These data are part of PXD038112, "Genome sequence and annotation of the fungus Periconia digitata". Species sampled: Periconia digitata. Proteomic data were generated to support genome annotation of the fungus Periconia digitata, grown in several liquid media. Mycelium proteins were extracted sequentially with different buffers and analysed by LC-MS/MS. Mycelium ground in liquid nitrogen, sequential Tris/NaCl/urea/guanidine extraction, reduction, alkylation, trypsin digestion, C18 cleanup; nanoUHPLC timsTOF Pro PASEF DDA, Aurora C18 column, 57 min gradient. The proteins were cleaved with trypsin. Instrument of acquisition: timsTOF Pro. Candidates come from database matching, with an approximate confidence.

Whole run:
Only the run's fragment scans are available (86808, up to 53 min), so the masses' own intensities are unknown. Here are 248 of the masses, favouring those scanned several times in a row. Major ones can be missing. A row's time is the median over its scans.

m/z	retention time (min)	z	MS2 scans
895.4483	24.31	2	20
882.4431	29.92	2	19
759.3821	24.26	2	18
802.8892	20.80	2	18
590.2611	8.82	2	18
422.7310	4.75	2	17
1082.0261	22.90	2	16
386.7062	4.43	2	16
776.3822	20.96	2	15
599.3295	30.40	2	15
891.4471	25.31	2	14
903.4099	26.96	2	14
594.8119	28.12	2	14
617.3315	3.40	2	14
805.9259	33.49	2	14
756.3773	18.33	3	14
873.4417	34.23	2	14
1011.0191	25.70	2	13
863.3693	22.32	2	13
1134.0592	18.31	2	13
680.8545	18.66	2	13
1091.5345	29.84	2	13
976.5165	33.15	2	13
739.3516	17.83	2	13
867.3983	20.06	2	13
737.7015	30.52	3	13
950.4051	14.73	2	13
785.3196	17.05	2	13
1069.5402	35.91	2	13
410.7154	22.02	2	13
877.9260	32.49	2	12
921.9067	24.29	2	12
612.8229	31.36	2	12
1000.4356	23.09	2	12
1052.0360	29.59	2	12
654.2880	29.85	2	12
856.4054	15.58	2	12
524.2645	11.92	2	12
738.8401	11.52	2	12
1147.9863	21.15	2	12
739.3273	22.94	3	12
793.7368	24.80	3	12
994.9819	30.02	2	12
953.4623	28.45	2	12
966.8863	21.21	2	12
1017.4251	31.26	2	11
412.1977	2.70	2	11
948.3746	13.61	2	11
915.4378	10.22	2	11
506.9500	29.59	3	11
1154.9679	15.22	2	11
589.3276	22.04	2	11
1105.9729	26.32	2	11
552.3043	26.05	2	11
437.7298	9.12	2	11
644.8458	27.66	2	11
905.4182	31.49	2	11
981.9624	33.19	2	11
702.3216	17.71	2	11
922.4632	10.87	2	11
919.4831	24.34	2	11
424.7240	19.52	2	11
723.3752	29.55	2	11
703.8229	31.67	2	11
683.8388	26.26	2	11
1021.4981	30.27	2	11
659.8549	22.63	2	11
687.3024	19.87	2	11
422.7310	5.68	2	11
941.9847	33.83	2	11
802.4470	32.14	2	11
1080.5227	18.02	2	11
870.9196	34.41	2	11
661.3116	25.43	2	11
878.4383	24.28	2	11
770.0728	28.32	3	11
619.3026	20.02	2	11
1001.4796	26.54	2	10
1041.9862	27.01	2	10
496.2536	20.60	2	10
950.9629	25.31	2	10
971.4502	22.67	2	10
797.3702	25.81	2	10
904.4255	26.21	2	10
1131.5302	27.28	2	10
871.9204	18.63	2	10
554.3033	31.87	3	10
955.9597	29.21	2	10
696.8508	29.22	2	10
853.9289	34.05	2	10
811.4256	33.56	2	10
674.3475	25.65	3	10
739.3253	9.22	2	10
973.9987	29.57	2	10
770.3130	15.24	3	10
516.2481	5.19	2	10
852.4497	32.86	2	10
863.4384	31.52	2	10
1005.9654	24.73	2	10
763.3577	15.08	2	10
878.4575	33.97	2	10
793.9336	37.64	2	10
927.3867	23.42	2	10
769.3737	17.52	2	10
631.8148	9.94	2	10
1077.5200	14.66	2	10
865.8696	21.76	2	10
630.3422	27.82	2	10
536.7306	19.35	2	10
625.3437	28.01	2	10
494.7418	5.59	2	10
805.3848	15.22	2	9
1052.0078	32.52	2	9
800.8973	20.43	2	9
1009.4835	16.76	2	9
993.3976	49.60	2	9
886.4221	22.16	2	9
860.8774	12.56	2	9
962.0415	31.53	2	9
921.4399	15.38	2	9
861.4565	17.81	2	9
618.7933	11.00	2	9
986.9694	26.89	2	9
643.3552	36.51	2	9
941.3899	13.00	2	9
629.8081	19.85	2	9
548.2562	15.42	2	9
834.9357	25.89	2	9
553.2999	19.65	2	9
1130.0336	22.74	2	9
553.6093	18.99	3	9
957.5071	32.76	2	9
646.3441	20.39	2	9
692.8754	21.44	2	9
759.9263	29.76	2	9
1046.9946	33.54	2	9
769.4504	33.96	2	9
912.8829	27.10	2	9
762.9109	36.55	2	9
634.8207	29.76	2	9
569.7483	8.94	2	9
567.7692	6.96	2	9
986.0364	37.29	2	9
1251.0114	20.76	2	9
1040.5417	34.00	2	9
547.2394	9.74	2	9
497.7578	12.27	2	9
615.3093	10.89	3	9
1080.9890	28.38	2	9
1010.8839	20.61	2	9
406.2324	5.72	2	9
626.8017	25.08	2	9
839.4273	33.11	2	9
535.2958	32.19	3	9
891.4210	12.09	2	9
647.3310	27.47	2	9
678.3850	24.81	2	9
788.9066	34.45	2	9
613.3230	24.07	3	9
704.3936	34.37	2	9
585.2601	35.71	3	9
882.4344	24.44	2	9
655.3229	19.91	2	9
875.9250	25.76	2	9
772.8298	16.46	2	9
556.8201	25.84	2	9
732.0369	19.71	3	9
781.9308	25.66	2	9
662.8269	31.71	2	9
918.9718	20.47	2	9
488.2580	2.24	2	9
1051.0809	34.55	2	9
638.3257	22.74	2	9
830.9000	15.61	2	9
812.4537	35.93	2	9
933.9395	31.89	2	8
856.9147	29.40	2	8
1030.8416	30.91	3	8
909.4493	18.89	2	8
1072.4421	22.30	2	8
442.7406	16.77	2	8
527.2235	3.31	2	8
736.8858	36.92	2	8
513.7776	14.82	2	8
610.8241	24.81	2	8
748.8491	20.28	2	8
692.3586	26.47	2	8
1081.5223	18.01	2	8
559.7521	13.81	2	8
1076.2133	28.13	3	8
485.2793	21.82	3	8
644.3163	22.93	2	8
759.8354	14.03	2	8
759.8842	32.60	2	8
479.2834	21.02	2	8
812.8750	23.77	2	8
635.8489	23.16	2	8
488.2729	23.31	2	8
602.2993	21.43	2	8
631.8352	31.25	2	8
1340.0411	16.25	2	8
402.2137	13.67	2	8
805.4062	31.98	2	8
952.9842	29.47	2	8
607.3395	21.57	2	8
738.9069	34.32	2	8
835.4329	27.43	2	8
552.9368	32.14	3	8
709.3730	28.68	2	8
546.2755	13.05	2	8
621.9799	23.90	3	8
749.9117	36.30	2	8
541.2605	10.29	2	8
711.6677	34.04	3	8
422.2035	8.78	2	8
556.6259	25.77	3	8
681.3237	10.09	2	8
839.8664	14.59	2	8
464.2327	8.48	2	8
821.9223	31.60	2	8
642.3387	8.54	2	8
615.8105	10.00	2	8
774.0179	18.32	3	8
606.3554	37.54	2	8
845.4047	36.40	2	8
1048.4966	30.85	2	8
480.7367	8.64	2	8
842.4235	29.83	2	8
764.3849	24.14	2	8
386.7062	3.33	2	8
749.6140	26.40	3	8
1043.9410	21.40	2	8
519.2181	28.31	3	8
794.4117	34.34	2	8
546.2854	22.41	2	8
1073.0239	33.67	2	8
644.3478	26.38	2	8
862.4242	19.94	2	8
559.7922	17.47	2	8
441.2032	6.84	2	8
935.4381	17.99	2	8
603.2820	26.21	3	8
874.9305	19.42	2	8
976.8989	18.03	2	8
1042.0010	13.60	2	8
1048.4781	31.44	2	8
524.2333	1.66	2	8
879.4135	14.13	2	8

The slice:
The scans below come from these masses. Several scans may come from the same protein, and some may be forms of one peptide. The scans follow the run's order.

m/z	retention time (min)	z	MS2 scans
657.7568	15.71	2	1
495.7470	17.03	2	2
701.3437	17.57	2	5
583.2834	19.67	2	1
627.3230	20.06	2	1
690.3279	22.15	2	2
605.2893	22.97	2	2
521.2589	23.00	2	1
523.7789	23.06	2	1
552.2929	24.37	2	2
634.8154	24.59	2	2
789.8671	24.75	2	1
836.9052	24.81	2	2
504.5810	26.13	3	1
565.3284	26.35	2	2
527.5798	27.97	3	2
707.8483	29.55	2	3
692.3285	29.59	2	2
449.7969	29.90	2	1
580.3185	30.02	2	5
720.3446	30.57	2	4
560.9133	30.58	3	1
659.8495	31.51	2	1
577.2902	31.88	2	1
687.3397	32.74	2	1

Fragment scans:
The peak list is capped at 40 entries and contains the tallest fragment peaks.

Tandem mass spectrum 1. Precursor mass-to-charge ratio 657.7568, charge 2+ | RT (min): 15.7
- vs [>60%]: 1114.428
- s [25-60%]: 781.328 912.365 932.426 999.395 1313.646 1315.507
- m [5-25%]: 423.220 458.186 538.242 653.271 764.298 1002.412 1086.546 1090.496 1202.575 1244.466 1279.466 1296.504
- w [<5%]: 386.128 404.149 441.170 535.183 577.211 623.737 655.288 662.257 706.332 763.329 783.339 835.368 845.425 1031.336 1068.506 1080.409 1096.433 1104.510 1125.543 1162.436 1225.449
Putative peptide: AEDSMQDDFEK
Confidence: 0.99
Peak assignments: 1114.428: y9; 781.328: y6; 912.365: y7; 999.395: y8; 653.271: y5; 538.242: y4; 764.298: y6-NH3; 423.220: y3; 763.329: y6-H2O; 1096.433: y9-H2O; 1225.449: y10-H2O

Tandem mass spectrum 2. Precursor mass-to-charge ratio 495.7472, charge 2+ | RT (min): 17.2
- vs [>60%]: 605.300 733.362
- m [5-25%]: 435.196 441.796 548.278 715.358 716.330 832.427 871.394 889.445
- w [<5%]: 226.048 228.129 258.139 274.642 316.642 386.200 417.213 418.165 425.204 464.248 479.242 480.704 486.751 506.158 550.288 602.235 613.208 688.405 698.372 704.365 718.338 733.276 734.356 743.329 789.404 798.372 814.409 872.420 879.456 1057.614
Putative peptide: TGVQGLMER
Confidence: 0.99
Peak assignments: 733.362: y6; 605.300: y5; 716.330: y6-NH3; 889.445: y8; 435.196: y3; 832.427: y7; 548.278: y4; 715.358: y6-H2O; 486.751: precursor-H2O²⁺; 798.372: b8-H2O; 872.420: y8-NH3; 258.139: b3; 418.165: y3-NH3; 814.409: y7-H2O; 425.204: b5-H2O; 274.642: y4²⁺; 386.200: b4

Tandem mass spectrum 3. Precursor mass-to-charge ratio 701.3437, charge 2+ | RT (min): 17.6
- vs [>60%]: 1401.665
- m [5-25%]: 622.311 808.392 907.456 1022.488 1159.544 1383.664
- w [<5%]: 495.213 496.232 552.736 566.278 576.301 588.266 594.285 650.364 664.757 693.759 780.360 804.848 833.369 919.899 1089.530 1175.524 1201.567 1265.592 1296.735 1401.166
Putative peptide: ELHDVWSTGTTR
Confidence: 0.90
Peak assignments: 1401.665: precursor; 1159.544: y10; 808.392: y7; 1022.488: y9; 907.456: y8; 622.311: y6; 594.285: b5; 495.213: b4; 780.360: b6

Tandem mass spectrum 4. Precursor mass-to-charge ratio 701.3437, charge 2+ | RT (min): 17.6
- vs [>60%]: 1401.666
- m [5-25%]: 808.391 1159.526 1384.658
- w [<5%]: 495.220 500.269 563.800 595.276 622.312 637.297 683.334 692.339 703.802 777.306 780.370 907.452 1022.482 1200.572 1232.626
The same precursor as scan 3 and at about the same time. The peaks in common include that scan's b4, b6, y6, y7, y8, y9 and y10.
Putative peptide: ELHDVWSTGTTR
Confidence: 0.90
Peak assignments: 1401.666: precursor; 808.391: y7; 1159.526: y10; 692.339: precursor-H2O²⁺; 1022.482: y9; 907.452: y8; 622.312: y6; 495.220: b4; 780.370: b6

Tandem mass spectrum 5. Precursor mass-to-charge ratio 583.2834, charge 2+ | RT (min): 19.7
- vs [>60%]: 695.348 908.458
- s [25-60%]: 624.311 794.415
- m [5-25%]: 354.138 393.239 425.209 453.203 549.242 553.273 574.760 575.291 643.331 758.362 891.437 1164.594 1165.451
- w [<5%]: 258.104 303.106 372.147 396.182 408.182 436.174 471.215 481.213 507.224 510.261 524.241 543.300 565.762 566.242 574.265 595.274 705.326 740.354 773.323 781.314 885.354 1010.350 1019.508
Putative peptide: EQNVAAC[+57.0215]FVK
Confidence: 0.99
Peak assignments: 695.348: y6; 908.458: y8; 624.311: y5; 794.415: y7; 354.138: b3-H2O; 553.273: y4; 453.203: b4-H2O; 891.437: y8-NH3; 372.147: b3; 524.241: b5-H2O; 258.104: b2; 471.215: b4; 595.274: b6-H2O; 773.323: b7

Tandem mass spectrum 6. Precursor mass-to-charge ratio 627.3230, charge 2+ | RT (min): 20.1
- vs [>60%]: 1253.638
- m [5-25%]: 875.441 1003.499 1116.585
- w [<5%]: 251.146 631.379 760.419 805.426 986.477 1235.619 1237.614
Putative peptide: HLQDEIETLR
Confidence: 0.99
Peak assignments: 1253.638: precursor; 1003.499: y8; 1116.585: y9; 875.441: y7; 760.419: y6; 986.477: y8-NH3; 631.379: y5; 251.146: b2

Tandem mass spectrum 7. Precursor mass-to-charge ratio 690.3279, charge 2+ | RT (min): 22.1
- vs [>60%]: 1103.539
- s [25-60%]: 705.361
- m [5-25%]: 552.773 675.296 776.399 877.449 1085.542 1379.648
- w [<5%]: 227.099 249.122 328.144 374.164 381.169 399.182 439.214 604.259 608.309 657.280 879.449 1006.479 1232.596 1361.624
Putative peptide: FEPETAPSGFAAR
Confidence: 0.99
Peak assignments: 1103.539: y11; 705.361: y7; 877.449: y9; 1379.648: precursor; 1085.542: y11-H2O; 776.399: y8; 675.296: b6; 604.259: b5; 657.280: b6-H2O; 399.182: PETA internal; 608.309: y6; 1006.479: y10; 249.122: a2; 227.099: EP internal; 1232.596: y12; 374.164: b3

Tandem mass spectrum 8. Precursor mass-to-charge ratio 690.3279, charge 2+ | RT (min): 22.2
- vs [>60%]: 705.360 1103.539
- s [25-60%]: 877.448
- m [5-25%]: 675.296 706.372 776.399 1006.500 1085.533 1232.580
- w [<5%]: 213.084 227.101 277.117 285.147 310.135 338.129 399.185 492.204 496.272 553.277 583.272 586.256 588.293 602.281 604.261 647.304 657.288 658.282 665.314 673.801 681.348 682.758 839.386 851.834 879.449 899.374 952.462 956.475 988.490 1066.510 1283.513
Same precursor as scan 7 and at about the same time. Recurring here: scan 7's b5, b6, y7, y8, y9, y10, y11 and y12.
Putative peptide: FEPETAPSGFAAR
Confidence: 0.99
Peak assignments: 1103.539: y11; 705.360: y7; 877.448: y9; 776.399: y8; 1085.533: y11-H2O; 1006.500: y10; 1232.580: y12; 675.296: b6; 227.101: EP internal; 399.185: PETA internal; 583.272: PETAPS internal; 604.261: b5; 586.256: b5-H2O; 657.288: b6-H2O; 988.490: y10-H2O; 277.117: b2; 647.304: a6

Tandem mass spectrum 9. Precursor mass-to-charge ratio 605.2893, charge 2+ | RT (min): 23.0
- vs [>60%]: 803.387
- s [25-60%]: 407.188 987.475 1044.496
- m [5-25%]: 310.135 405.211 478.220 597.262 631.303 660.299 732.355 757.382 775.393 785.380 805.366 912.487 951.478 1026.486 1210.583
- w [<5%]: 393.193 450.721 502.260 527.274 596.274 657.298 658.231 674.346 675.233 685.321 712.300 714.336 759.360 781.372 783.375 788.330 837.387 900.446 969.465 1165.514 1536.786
Putative peptide: KFEPETAPSGF
Confidence: 0.99
Peak assignments: 803.387: b7; 407.188: y4; 987.475: b9; 1044.496: b10; 805.366: y8; 785.380: b7-H2O; 732.355: b6; 405.211: b3; 631.303: b5; 775.393: a7; 1026.486: b10-H2O; 478.220: y5; 310.135: y3; 714.336: b6-H2O; 900.446: b8; 502.260: b4; 969.465: b9-H2O; 450.721: b8²⁺; 393.193: b7-H2O²⁺; 596.274: precursor-H2O²⁺

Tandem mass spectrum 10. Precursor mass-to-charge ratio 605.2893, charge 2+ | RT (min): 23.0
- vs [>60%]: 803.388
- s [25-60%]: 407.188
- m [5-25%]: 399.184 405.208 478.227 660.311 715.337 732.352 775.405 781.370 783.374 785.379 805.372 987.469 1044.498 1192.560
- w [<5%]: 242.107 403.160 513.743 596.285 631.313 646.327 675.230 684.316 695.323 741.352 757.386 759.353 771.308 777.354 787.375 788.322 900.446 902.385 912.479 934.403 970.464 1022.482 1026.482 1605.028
Same precursor as scan 9 and at about the same time. The peaks in common include that scan's b6, b7, b8, b9, b10, y4, y5 and y8.
Putative peptide: KFEPETAPSGF
Confidence: 0.99
Peak assignments: 803.388: b7; 407.188: y4; 1044.498: b10; 987.469: b9; 732.352: b6; 785.379: b7-H2O; 405.208: b3; 805.372: y8; 478.227: y5; 399.184: PETA internal; 715.337: b6-NH3; 631.313: b5; 1026.482: b10-H2O; 596.285: precursor-H2O²⁺; 513.743: b10-H2O²⁺; 900.446: b8; 970.464: b9-NH3; 934.403: y9; 787.375: y8-H2O

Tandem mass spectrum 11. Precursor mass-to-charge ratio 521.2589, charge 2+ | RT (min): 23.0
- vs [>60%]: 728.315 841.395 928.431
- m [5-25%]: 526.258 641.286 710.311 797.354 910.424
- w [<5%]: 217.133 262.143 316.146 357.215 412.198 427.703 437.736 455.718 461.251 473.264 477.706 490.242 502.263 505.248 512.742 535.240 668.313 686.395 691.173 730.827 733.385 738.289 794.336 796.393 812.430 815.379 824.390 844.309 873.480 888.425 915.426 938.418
Putative peptide: LSLSDYTSR
Confidence: 0.99
Peak assignments: 728.315: y6; 928.431: y8; 841.395: y7; 641.286: y5; 526.258: y4; 910.424: y8-H2O; 710.311: y6-H2O; 512.742: precursor-NH3²⁺; 455.718: y8-H2O²⁺; 412.198: y7-H2O²⁺; 316.146: LSD internal

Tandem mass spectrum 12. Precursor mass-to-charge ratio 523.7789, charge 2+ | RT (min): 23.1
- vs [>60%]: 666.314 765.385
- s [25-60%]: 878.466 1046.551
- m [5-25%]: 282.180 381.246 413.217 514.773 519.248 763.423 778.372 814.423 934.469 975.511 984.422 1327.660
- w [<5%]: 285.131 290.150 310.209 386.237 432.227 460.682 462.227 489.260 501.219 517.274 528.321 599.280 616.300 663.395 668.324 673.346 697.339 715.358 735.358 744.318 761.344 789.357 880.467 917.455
Putative peptide: APLVFGTADR
Confidence: 0.99
Peak assignments: 666.314: y6; 765.385: y7; 1046.551: precursor; 878.466: y8; 975.511: y9; 519.248: y5; 381.246: b4; 514.773: precursor-H2O²⁺; 282.180: b3; 528.321: b5; 462.227: y4; 310.209: PLV internal

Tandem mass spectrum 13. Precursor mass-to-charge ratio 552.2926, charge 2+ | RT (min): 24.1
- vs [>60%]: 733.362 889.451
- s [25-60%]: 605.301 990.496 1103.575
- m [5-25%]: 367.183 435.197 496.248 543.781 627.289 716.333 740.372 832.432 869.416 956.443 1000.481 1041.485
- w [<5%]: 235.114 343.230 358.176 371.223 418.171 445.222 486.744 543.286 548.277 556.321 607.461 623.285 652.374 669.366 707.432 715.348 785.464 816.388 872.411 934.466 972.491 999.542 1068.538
Compared with scan 2, the neutral mass is about 113.09 Da heavier. Shared peaks include that scan's y3, y4, y5, y6, y7 and y8. Moved by the same mass: that scan's b3 to 371.223 (b4 here).
Putative peptide: LTGVQGLMER
Confidence: 0.99
Peak assignments: 733.362: y6; 889.451: y8; 605.301: y5; 990.496: y9; 1103.575: precursor; 832.432: y7; 716.333: y6-NH3; 435.197: y3; 367.183: y6²⁺; 543.781: precursor-NH3²⁺; 548.277: y4; 343.230: a4; 486.744: y9-H2O²⁺; 543.286: precursor-H2O²⁺; 715.348: y6-H2O; 445.222: y8²⁺; 972.491: y9-H2O; 371.223: b4; 652.374: b7-NH3; 418.171: y3-NH3; 358.176: y6-H2O²⁺; 872.411: y8-NH3
Apparently also in the isolation window: FSELMSAYR/2 at m/z 552.26, with 496.248: y4; 627.289: y5; 740.372: y6; 869.416: y7; 956.443: y8

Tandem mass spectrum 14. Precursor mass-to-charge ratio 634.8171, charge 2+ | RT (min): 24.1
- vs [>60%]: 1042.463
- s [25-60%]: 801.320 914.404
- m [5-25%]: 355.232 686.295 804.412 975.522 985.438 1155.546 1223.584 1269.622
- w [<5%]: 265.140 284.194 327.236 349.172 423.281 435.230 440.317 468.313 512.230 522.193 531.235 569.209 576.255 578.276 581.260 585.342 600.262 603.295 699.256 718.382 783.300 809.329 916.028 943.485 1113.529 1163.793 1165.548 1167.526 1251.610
Putative peptide: LLGAGNEHQDSK
Confidence: 0.90
Peak assignments: 1042.463: y10; 914.404: y8; 985.438: y9; 1155.546: y11; 355.232: b4; 578.276: y11²⁺; 284.194: b3; 349.172: y3

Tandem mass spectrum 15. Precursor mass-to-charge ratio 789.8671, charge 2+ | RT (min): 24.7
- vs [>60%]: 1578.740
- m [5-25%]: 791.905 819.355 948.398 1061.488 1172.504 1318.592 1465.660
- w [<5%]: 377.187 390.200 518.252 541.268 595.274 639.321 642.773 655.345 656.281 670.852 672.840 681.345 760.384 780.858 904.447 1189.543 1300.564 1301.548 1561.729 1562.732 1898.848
Putative peptide: LFEQLEYDEQHK
Confidence: 0.99
Peak assignments: 1578.740: precursor; 948.398: y7; 819.355: y6; 1061.488: y8; 1318.592: y10; 1465.660: y11; 1172.504: y9-NH3; 518.252: b4; 1300.564: y10-H2O; 1189.543: y9; 541.268: y4; 390.200: b3; 760.384: b6; 780.858: precursor-H2O²⁺; 595.274: y9²⁺; 1301.548: y10-NH3

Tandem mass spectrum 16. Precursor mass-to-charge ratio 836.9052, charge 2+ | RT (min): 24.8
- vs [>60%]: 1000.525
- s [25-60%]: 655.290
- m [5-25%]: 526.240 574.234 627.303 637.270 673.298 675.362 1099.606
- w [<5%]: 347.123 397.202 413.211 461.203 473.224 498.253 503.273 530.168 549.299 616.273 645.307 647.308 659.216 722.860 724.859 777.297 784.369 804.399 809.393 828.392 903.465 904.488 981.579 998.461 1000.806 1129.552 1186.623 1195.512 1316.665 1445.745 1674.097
Putative peptide: EVEESVPVETADAGIK
Confidence: 0.99
Peak assignments: 1000.525: y10; 655.290: b6-H2O; 673.298: b6; 574.234: b5; 1099.606: y11; 675.362: y7; 804.399: y8; 1186.623: y12; 645.307: a6; 998.461: b9; 503.273: y5; 828.392: precursor-NH3²⁺; 498.253: PVETA internal; 722.860: y14²⁺; 903.465: y9

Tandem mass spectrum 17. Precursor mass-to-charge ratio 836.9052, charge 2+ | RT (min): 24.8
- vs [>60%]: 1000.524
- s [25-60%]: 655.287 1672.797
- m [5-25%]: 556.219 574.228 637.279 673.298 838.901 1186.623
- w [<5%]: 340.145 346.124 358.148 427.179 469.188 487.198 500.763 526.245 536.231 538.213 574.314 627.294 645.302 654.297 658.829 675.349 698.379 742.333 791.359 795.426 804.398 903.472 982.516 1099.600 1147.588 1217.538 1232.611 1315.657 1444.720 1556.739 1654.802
The same precursor as scan 16 and at about the same time. The peaks in common include scan 16's b5, b6, y7, y8, y9, y10, y11 and y12.
Putative peptide: EVEESVPVETADAGIK
Confidence: 0.99
Peak assignments: 1000.524: y10; 655.287: b6-H2O; 673.298: b6; 556.219: b5-H2O; 574.228: b5; 1186.623: y12; 675.349: y7; 804.398: y8; 1099.600: y11; 500.763: y10²⁺; 645.302: a6; 1315.657: y13; 340.145: b3-H2O; 1444.720: y14; 574.314: y6; 982.516: y10-H2O; 469.188: b4-H2O; 903.472: y9; 487.198: b4; 346.124: EES internal

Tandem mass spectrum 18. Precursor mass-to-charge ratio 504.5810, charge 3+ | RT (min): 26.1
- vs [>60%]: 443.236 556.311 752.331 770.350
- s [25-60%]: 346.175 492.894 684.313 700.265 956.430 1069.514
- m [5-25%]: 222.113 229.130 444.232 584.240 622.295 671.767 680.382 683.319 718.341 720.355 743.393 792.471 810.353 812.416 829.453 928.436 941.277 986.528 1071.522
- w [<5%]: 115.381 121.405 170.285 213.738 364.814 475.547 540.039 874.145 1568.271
Putative peptide: YHPDAVSWLPGNR
Confidence: 0.90
Peak assignments: 770.350: b7; 443.236: y4; 752.331: b7-H2O; 956.430: b8; 1069.514: b9; 584.240: b5; 928.436: a8; 683.319: b6; 812.416: y7-NH3

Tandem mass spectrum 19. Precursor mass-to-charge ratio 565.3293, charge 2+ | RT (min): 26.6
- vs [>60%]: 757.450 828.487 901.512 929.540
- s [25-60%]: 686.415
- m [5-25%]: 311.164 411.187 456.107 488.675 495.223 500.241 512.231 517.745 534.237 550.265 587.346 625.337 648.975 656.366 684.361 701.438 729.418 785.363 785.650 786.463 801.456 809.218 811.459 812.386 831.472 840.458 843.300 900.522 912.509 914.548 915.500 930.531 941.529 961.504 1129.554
Putative peptide: SITAAVNNLVK
Confidence: 0.98
Peak assignments: 929.540: y9; 757.450: y7; 828.487: y8; 686.415: y6; 587.346: y5; 912.509: y9-NH3; 811.459: y8-NH3

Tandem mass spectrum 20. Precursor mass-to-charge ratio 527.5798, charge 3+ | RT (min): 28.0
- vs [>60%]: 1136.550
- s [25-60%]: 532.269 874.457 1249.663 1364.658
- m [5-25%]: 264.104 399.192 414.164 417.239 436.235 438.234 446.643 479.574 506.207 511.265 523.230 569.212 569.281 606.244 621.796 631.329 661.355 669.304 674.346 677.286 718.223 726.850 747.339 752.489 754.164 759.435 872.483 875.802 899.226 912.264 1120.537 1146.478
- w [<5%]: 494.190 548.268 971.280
Putative peptide: ESDLDFDKVDEIR
Confidence: 0.99
Peak assignments: 1136.550: y9; 1364.658: y11; 532.269: y4; 874.457: y7; 511.265: y8²⁺; 759.435: y6; 1146.478: b10-H2O; 417.239: y3

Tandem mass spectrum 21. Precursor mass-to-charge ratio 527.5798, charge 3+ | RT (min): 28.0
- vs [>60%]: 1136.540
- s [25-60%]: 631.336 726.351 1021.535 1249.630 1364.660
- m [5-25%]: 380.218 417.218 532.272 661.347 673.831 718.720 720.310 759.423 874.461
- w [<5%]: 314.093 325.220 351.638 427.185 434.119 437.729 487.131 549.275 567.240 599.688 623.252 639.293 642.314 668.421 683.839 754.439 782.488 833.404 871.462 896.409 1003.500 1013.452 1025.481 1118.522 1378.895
Same precursor as scan 20 and at about the same time. The peaks in common include that scan's y4, y6, y7, y9 and y11.
Putative peptide: ESDLDFDKVDEIR
Confidence: 0.99
Peak assignments: 1136.540: y9; 1249.630: y10; 1364.660: y11; 1021.535: y8; 726.351: y12²⁺; 631.336: y5; 874.461: y7; 532.272: y4; 759.423: y6; 380.218: y6²⁺; 417.218: y10³⁺; 673.831: y11-H2O²⁺; 1118.522: y9-H2O; 437.729: y7²⁺; 427.185: b4-H2O; 314.093: b3-H2O; 1003.500: y8-H2O

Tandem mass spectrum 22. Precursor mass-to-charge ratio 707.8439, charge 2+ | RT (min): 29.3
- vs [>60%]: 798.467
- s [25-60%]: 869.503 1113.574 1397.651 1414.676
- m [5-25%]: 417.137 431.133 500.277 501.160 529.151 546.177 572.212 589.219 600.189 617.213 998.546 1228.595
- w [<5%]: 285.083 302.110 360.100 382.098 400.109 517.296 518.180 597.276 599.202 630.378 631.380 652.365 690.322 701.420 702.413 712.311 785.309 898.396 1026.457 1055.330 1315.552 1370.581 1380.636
Putative peptide: WDDEAPALQLEK
Confidence: 0.99
Peak assignments: 798.467: y7; 1414.676: precursor; 869.503: y8; 1113.574: y10; 617.213: b5; 1228.595: y11; 998.546: y9; 589.219: a5; 417.137: b3; 546.177: b4; 517.296: y4; 360.100: DDE internal; 1026.457: b9; 302.110: b2; 630.378: y5; 898.396: b8; 652.365: PALQLE internal; 701.420: y6; 599.202: b5-H2O; 785.309: b7

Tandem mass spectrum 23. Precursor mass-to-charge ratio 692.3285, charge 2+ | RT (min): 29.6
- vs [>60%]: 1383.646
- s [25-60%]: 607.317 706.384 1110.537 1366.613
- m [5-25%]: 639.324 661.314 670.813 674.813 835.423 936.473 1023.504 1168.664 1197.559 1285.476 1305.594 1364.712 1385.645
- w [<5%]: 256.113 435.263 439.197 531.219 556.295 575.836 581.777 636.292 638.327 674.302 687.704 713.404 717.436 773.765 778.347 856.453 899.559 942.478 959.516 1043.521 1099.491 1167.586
Putative peptide: WSSSTEVGDFIR
Confidence: 0.99
Peak assignments: 1383.646: precursor; 607.317: y5; 1110.537: y10; 706.384: y6; 835.423: y7; 1197.559: y11; 1023.504: y9; 936.473: y8; 531.219: b5-H2O

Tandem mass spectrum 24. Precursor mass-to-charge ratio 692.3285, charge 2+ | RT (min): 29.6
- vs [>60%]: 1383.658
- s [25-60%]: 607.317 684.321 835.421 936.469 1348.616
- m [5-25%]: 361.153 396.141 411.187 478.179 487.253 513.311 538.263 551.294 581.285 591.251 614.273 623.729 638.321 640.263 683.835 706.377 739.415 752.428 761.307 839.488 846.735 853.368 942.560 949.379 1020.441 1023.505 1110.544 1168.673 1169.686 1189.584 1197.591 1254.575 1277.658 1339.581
The same precursor as scan 23 and at about the same time. Shared peaks include that scan's y5, y6, y7, y8, y9 and y10.
Putative peptide: WSSSTEVGDFIR
Confidence: 0.99
Peak assignments: 835.421: y7; 607.317: y5; 936.469: y8; 1110.544: y10; 706.377: y6; 949.379: b9; 1023.505: y9; 361.153: b3; 1197.591: y11

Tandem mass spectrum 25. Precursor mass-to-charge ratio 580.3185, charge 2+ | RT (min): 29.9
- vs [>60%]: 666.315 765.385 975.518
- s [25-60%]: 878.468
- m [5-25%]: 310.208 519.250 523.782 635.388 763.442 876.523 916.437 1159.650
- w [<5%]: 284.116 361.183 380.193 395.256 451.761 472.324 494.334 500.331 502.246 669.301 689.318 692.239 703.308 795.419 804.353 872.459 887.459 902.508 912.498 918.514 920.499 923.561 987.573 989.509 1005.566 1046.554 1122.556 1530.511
Relative to scan 12, the neutral mass is about 113.08 Da heavier. Shared peaks include scan 12's y5, y6, y7, y8 and y9. Moved by the same mass: that scan's b4 to 494.334 (b5 here).
Putative peptide: IAPLVFGTADR
Confidence: 0.99
Peak assignments: 975.518: y9; 666.315: y6; 765.385: y7; 878.468: y8; 519.250: y5; 523.782: y10²⁺; 310.208: PLV internal; 1046.554: y10; 361.183: y3; 494.334: b5

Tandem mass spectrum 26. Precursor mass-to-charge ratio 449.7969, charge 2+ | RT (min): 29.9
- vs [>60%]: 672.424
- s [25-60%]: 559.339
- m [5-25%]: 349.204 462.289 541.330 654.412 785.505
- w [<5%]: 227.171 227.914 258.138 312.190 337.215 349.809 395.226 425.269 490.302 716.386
Putative peptide: LILPLTTK
Confidence: 0.99
Peak assignments: 672.424: y6; 559.339: y5; 785.505: y7; 654.412: y6-H2O; 349.204: y3; 541.330: y5-H2O; 462.289: y4; 425.269: LPLT internal; 227.171: b2; 312.190: PLT internal

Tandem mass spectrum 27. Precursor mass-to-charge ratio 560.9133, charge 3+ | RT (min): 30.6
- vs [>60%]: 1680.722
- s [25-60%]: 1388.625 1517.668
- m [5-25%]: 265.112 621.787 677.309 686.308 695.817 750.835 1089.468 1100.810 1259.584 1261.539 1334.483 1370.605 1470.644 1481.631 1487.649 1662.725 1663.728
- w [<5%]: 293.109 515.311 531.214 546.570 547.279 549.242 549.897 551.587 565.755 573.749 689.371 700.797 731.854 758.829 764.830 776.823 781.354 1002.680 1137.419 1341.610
Putative peptide: none found

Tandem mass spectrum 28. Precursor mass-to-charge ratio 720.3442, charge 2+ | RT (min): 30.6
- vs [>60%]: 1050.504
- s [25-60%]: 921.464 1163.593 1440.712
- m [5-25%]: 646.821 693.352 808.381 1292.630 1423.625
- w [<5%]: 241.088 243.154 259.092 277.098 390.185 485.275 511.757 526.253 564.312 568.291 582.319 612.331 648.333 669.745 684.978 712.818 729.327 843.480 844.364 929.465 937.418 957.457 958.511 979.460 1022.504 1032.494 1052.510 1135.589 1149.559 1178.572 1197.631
Putative peptide: LAEHLEDLEIEE
Confidence: 0.99
Peak assignments: 1050.504: b9; 1163.593: b10; 921.464: b8; 808.381: b7; 693.352: b6; 1292.630: b11; 646.821: b11²⁺; 1135.589: a10; 259.092: y2-H2O; 564.312: b5; 1032.494: b9-H2O; 1022.504: a9; 390.185: y3; 729.327: y6-H2O

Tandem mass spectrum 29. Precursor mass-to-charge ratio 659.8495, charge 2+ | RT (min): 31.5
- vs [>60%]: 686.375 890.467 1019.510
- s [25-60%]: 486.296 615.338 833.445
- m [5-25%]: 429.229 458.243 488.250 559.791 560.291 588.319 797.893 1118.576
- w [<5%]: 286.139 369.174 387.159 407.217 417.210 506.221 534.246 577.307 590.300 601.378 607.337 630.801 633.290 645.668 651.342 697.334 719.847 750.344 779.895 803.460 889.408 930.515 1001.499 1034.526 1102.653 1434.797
Putative peptide: SLVEGFAEPLTR
Confidence: 0.99
Peak assignments: 890.467: y8; 1019.510: y9; 686.375: y6; 833.445: y7; 486.296: y4; 615.338: y5; 1118.576: y10; 560.291: y10²⁺ isotope; 559.791: y10²⁺; 429.229: b4; 1001.499: y9-H2O; 651.342: precursor-NH3²⁺; 286.139: VEG internal; 607.337: y11-H2O²⁺

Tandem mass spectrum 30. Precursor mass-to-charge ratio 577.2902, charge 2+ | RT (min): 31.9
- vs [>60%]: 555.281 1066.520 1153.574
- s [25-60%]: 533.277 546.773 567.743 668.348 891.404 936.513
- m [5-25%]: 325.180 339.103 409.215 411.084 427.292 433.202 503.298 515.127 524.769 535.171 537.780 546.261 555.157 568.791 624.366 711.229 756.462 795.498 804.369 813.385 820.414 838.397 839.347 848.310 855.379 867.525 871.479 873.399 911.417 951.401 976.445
Putative peptide: unassigned

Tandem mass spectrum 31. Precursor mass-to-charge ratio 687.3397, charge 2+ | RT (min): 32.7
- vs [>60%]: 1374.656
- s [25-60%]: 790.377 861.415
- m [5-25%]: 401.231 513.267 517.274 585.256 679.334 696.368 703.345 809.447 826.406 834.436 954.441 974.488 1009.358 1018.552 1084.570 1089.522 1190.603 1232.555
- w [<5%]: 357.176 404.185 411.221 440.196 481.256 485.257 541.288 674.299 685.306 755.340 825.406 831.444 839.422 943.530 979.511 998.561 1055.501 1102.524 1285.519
Putative peptide: VANDIASWLNDR
Confidence: 0.99
Peak assignments: 861.415: y7; 790.377: y6; 974.488: y8; 1089.522: y9; 517.274: y4; 703.345: y5; 513.267: b5; 404.185: y3

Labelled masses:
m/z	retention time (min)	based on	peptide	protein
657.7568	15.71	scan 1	AEDSMQDDFEK	Calcium uniporter protein, mitochondrial (A0A9W4U911)
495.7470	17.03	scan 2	TGVQGLMER	Hemerythrin-like domain-containing protein (A0A9W4U5M6)
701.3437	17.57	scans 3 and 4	ELHDVWSTGTTR	Uncharacterized protein (A0A9W4UB48)
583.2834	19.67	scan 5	EQNVAAC[+57.0215]FVK	CREG-like beta-barrel domain-containing protein (A0A9W4U3V0)
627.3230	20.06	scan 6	HLQDEIETLR	Hemerythrin-like domain-containing protein (A0A9W4U5M6)
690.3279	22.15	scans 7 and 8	FEPETAPSGFAAR	Rho GDP-dissociation inhibitor (A0A9W4U5P2)
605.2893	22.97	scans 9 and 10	KFEPETAPSGF	Rho GDP-dissociation inhibitor (A0A9W4U5P2)
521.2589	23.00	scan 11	LSLSDYTSR	SET domain-containing protein (A0A9W4XML9)
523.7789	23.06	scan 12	APLVFGTADR	Hemerythrin-like domain-containing protein (A0A9W4U5M6)
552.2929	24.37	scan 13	LTGVQGLMER	Hemerythrin-like domain-containing protein (A0A9W4U5M6)
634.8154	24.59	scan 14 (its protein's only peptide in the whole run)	LLGAGNEHQDSK	NAD(P)-binding protein (A0A9W4UPI6) (rests on one peptide)
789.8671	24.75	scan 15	LFEQLEYDEQHK	SET domain-containing protein (A0A9W4XML9)
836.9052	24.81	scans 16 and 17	EVEESVPVETADAGIK	SET domain-containing protein (A0A9W4XML9)
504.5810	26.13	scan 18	YHPDAVSWLPGNR	CREG-like beta-barrel domain-containing protein (A0A9W4U3V0)
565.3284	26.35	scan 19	SITAAVNNLVK	Uncharacterized protein (A0A9W4UB48)
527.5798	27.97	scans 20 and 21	ESDLDFDKVDEIR	Calcium uniporter protein, mitochondrial (A0A9W4U911)
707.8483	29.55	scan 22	WDDEAPALQLEK	Uncharacterized protein (A0A9W4UB48)
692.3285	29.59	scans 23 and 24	WSSSTEVGDFIR	Calcium uniporter protein, mitochondrial (A0A9W4U911)
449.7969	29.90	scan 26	LILPLTTK	Calcium uniporter protein, mitochondrial (A0A9W4U911)
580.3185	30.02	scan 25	IAPLVFGTADR	Hemerythrin-like domain-containing protein (A0A9W4U5M6)
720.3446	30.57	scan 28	LAEHLEDLEIEE	Uncharacterized protein (A0A9W4UB48)
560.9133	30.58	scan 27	unknown	-
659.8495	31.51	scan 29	SLVEGFAEPLTR	Hemerythrin-like domain-containing protein (A0A9W4U5M6)
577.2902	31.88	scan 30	unknown	-
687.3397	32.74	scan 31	VANDIASWLNDR	SET domain-containing protein (A0A9W4XML9)

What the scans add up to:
- Scans 1, 20, 21, 23, 24 and 26: 4 peptides of Calcium uniporter protein, mitochondrial (PDIGIT_LOCUS3433, A0A9W4U911). These scans cover residues 136-143, 195-205, 224-236 and 293-304 of its 530 residues.
- Scans 2, 6, 12, 13, 25 and 29: 6 peptides of Hemerythrin-like domain-containing protein (PDIGIT_LOCUS2299, A0A9W4U5M6). These scans cover residues 94-103, 137-158 and 187-197 of its 252 residues.
- Scans 3, 4, 19, 22 and 28: 4 peptides of Uncharacterized protein (PDIGIT_LOCUS4738, A0A9W4UB48). These scans cover residues 138-148, 251-262, 264-275 and 301-312 of its 312 residues.
- Scans 5 and 18: 2 peptides of CREG-like beta-barrel domain-containing protein (PDIGIT_LOCUS1332, A0A9W4U3V0). These scans cover residues 160-182 of its 256 residues.
- Scans 7, 8, 9 and 10: 2 peptides of Rho GDP-dissociation inhibitor (PDIGIT_LOCUS1896, A0A9W4U5P2). These scans cover residues 184-197 of its 227 residues.
- Scans 11, 15, 16, 17 and 31: 4 peptides of SET domain-containing protein (PDIGIT_LOCUS10251, A0A9W4XML9). These scans cover residues 248-259, 577-588, 760-775 and 920-928 of its 1007 residues.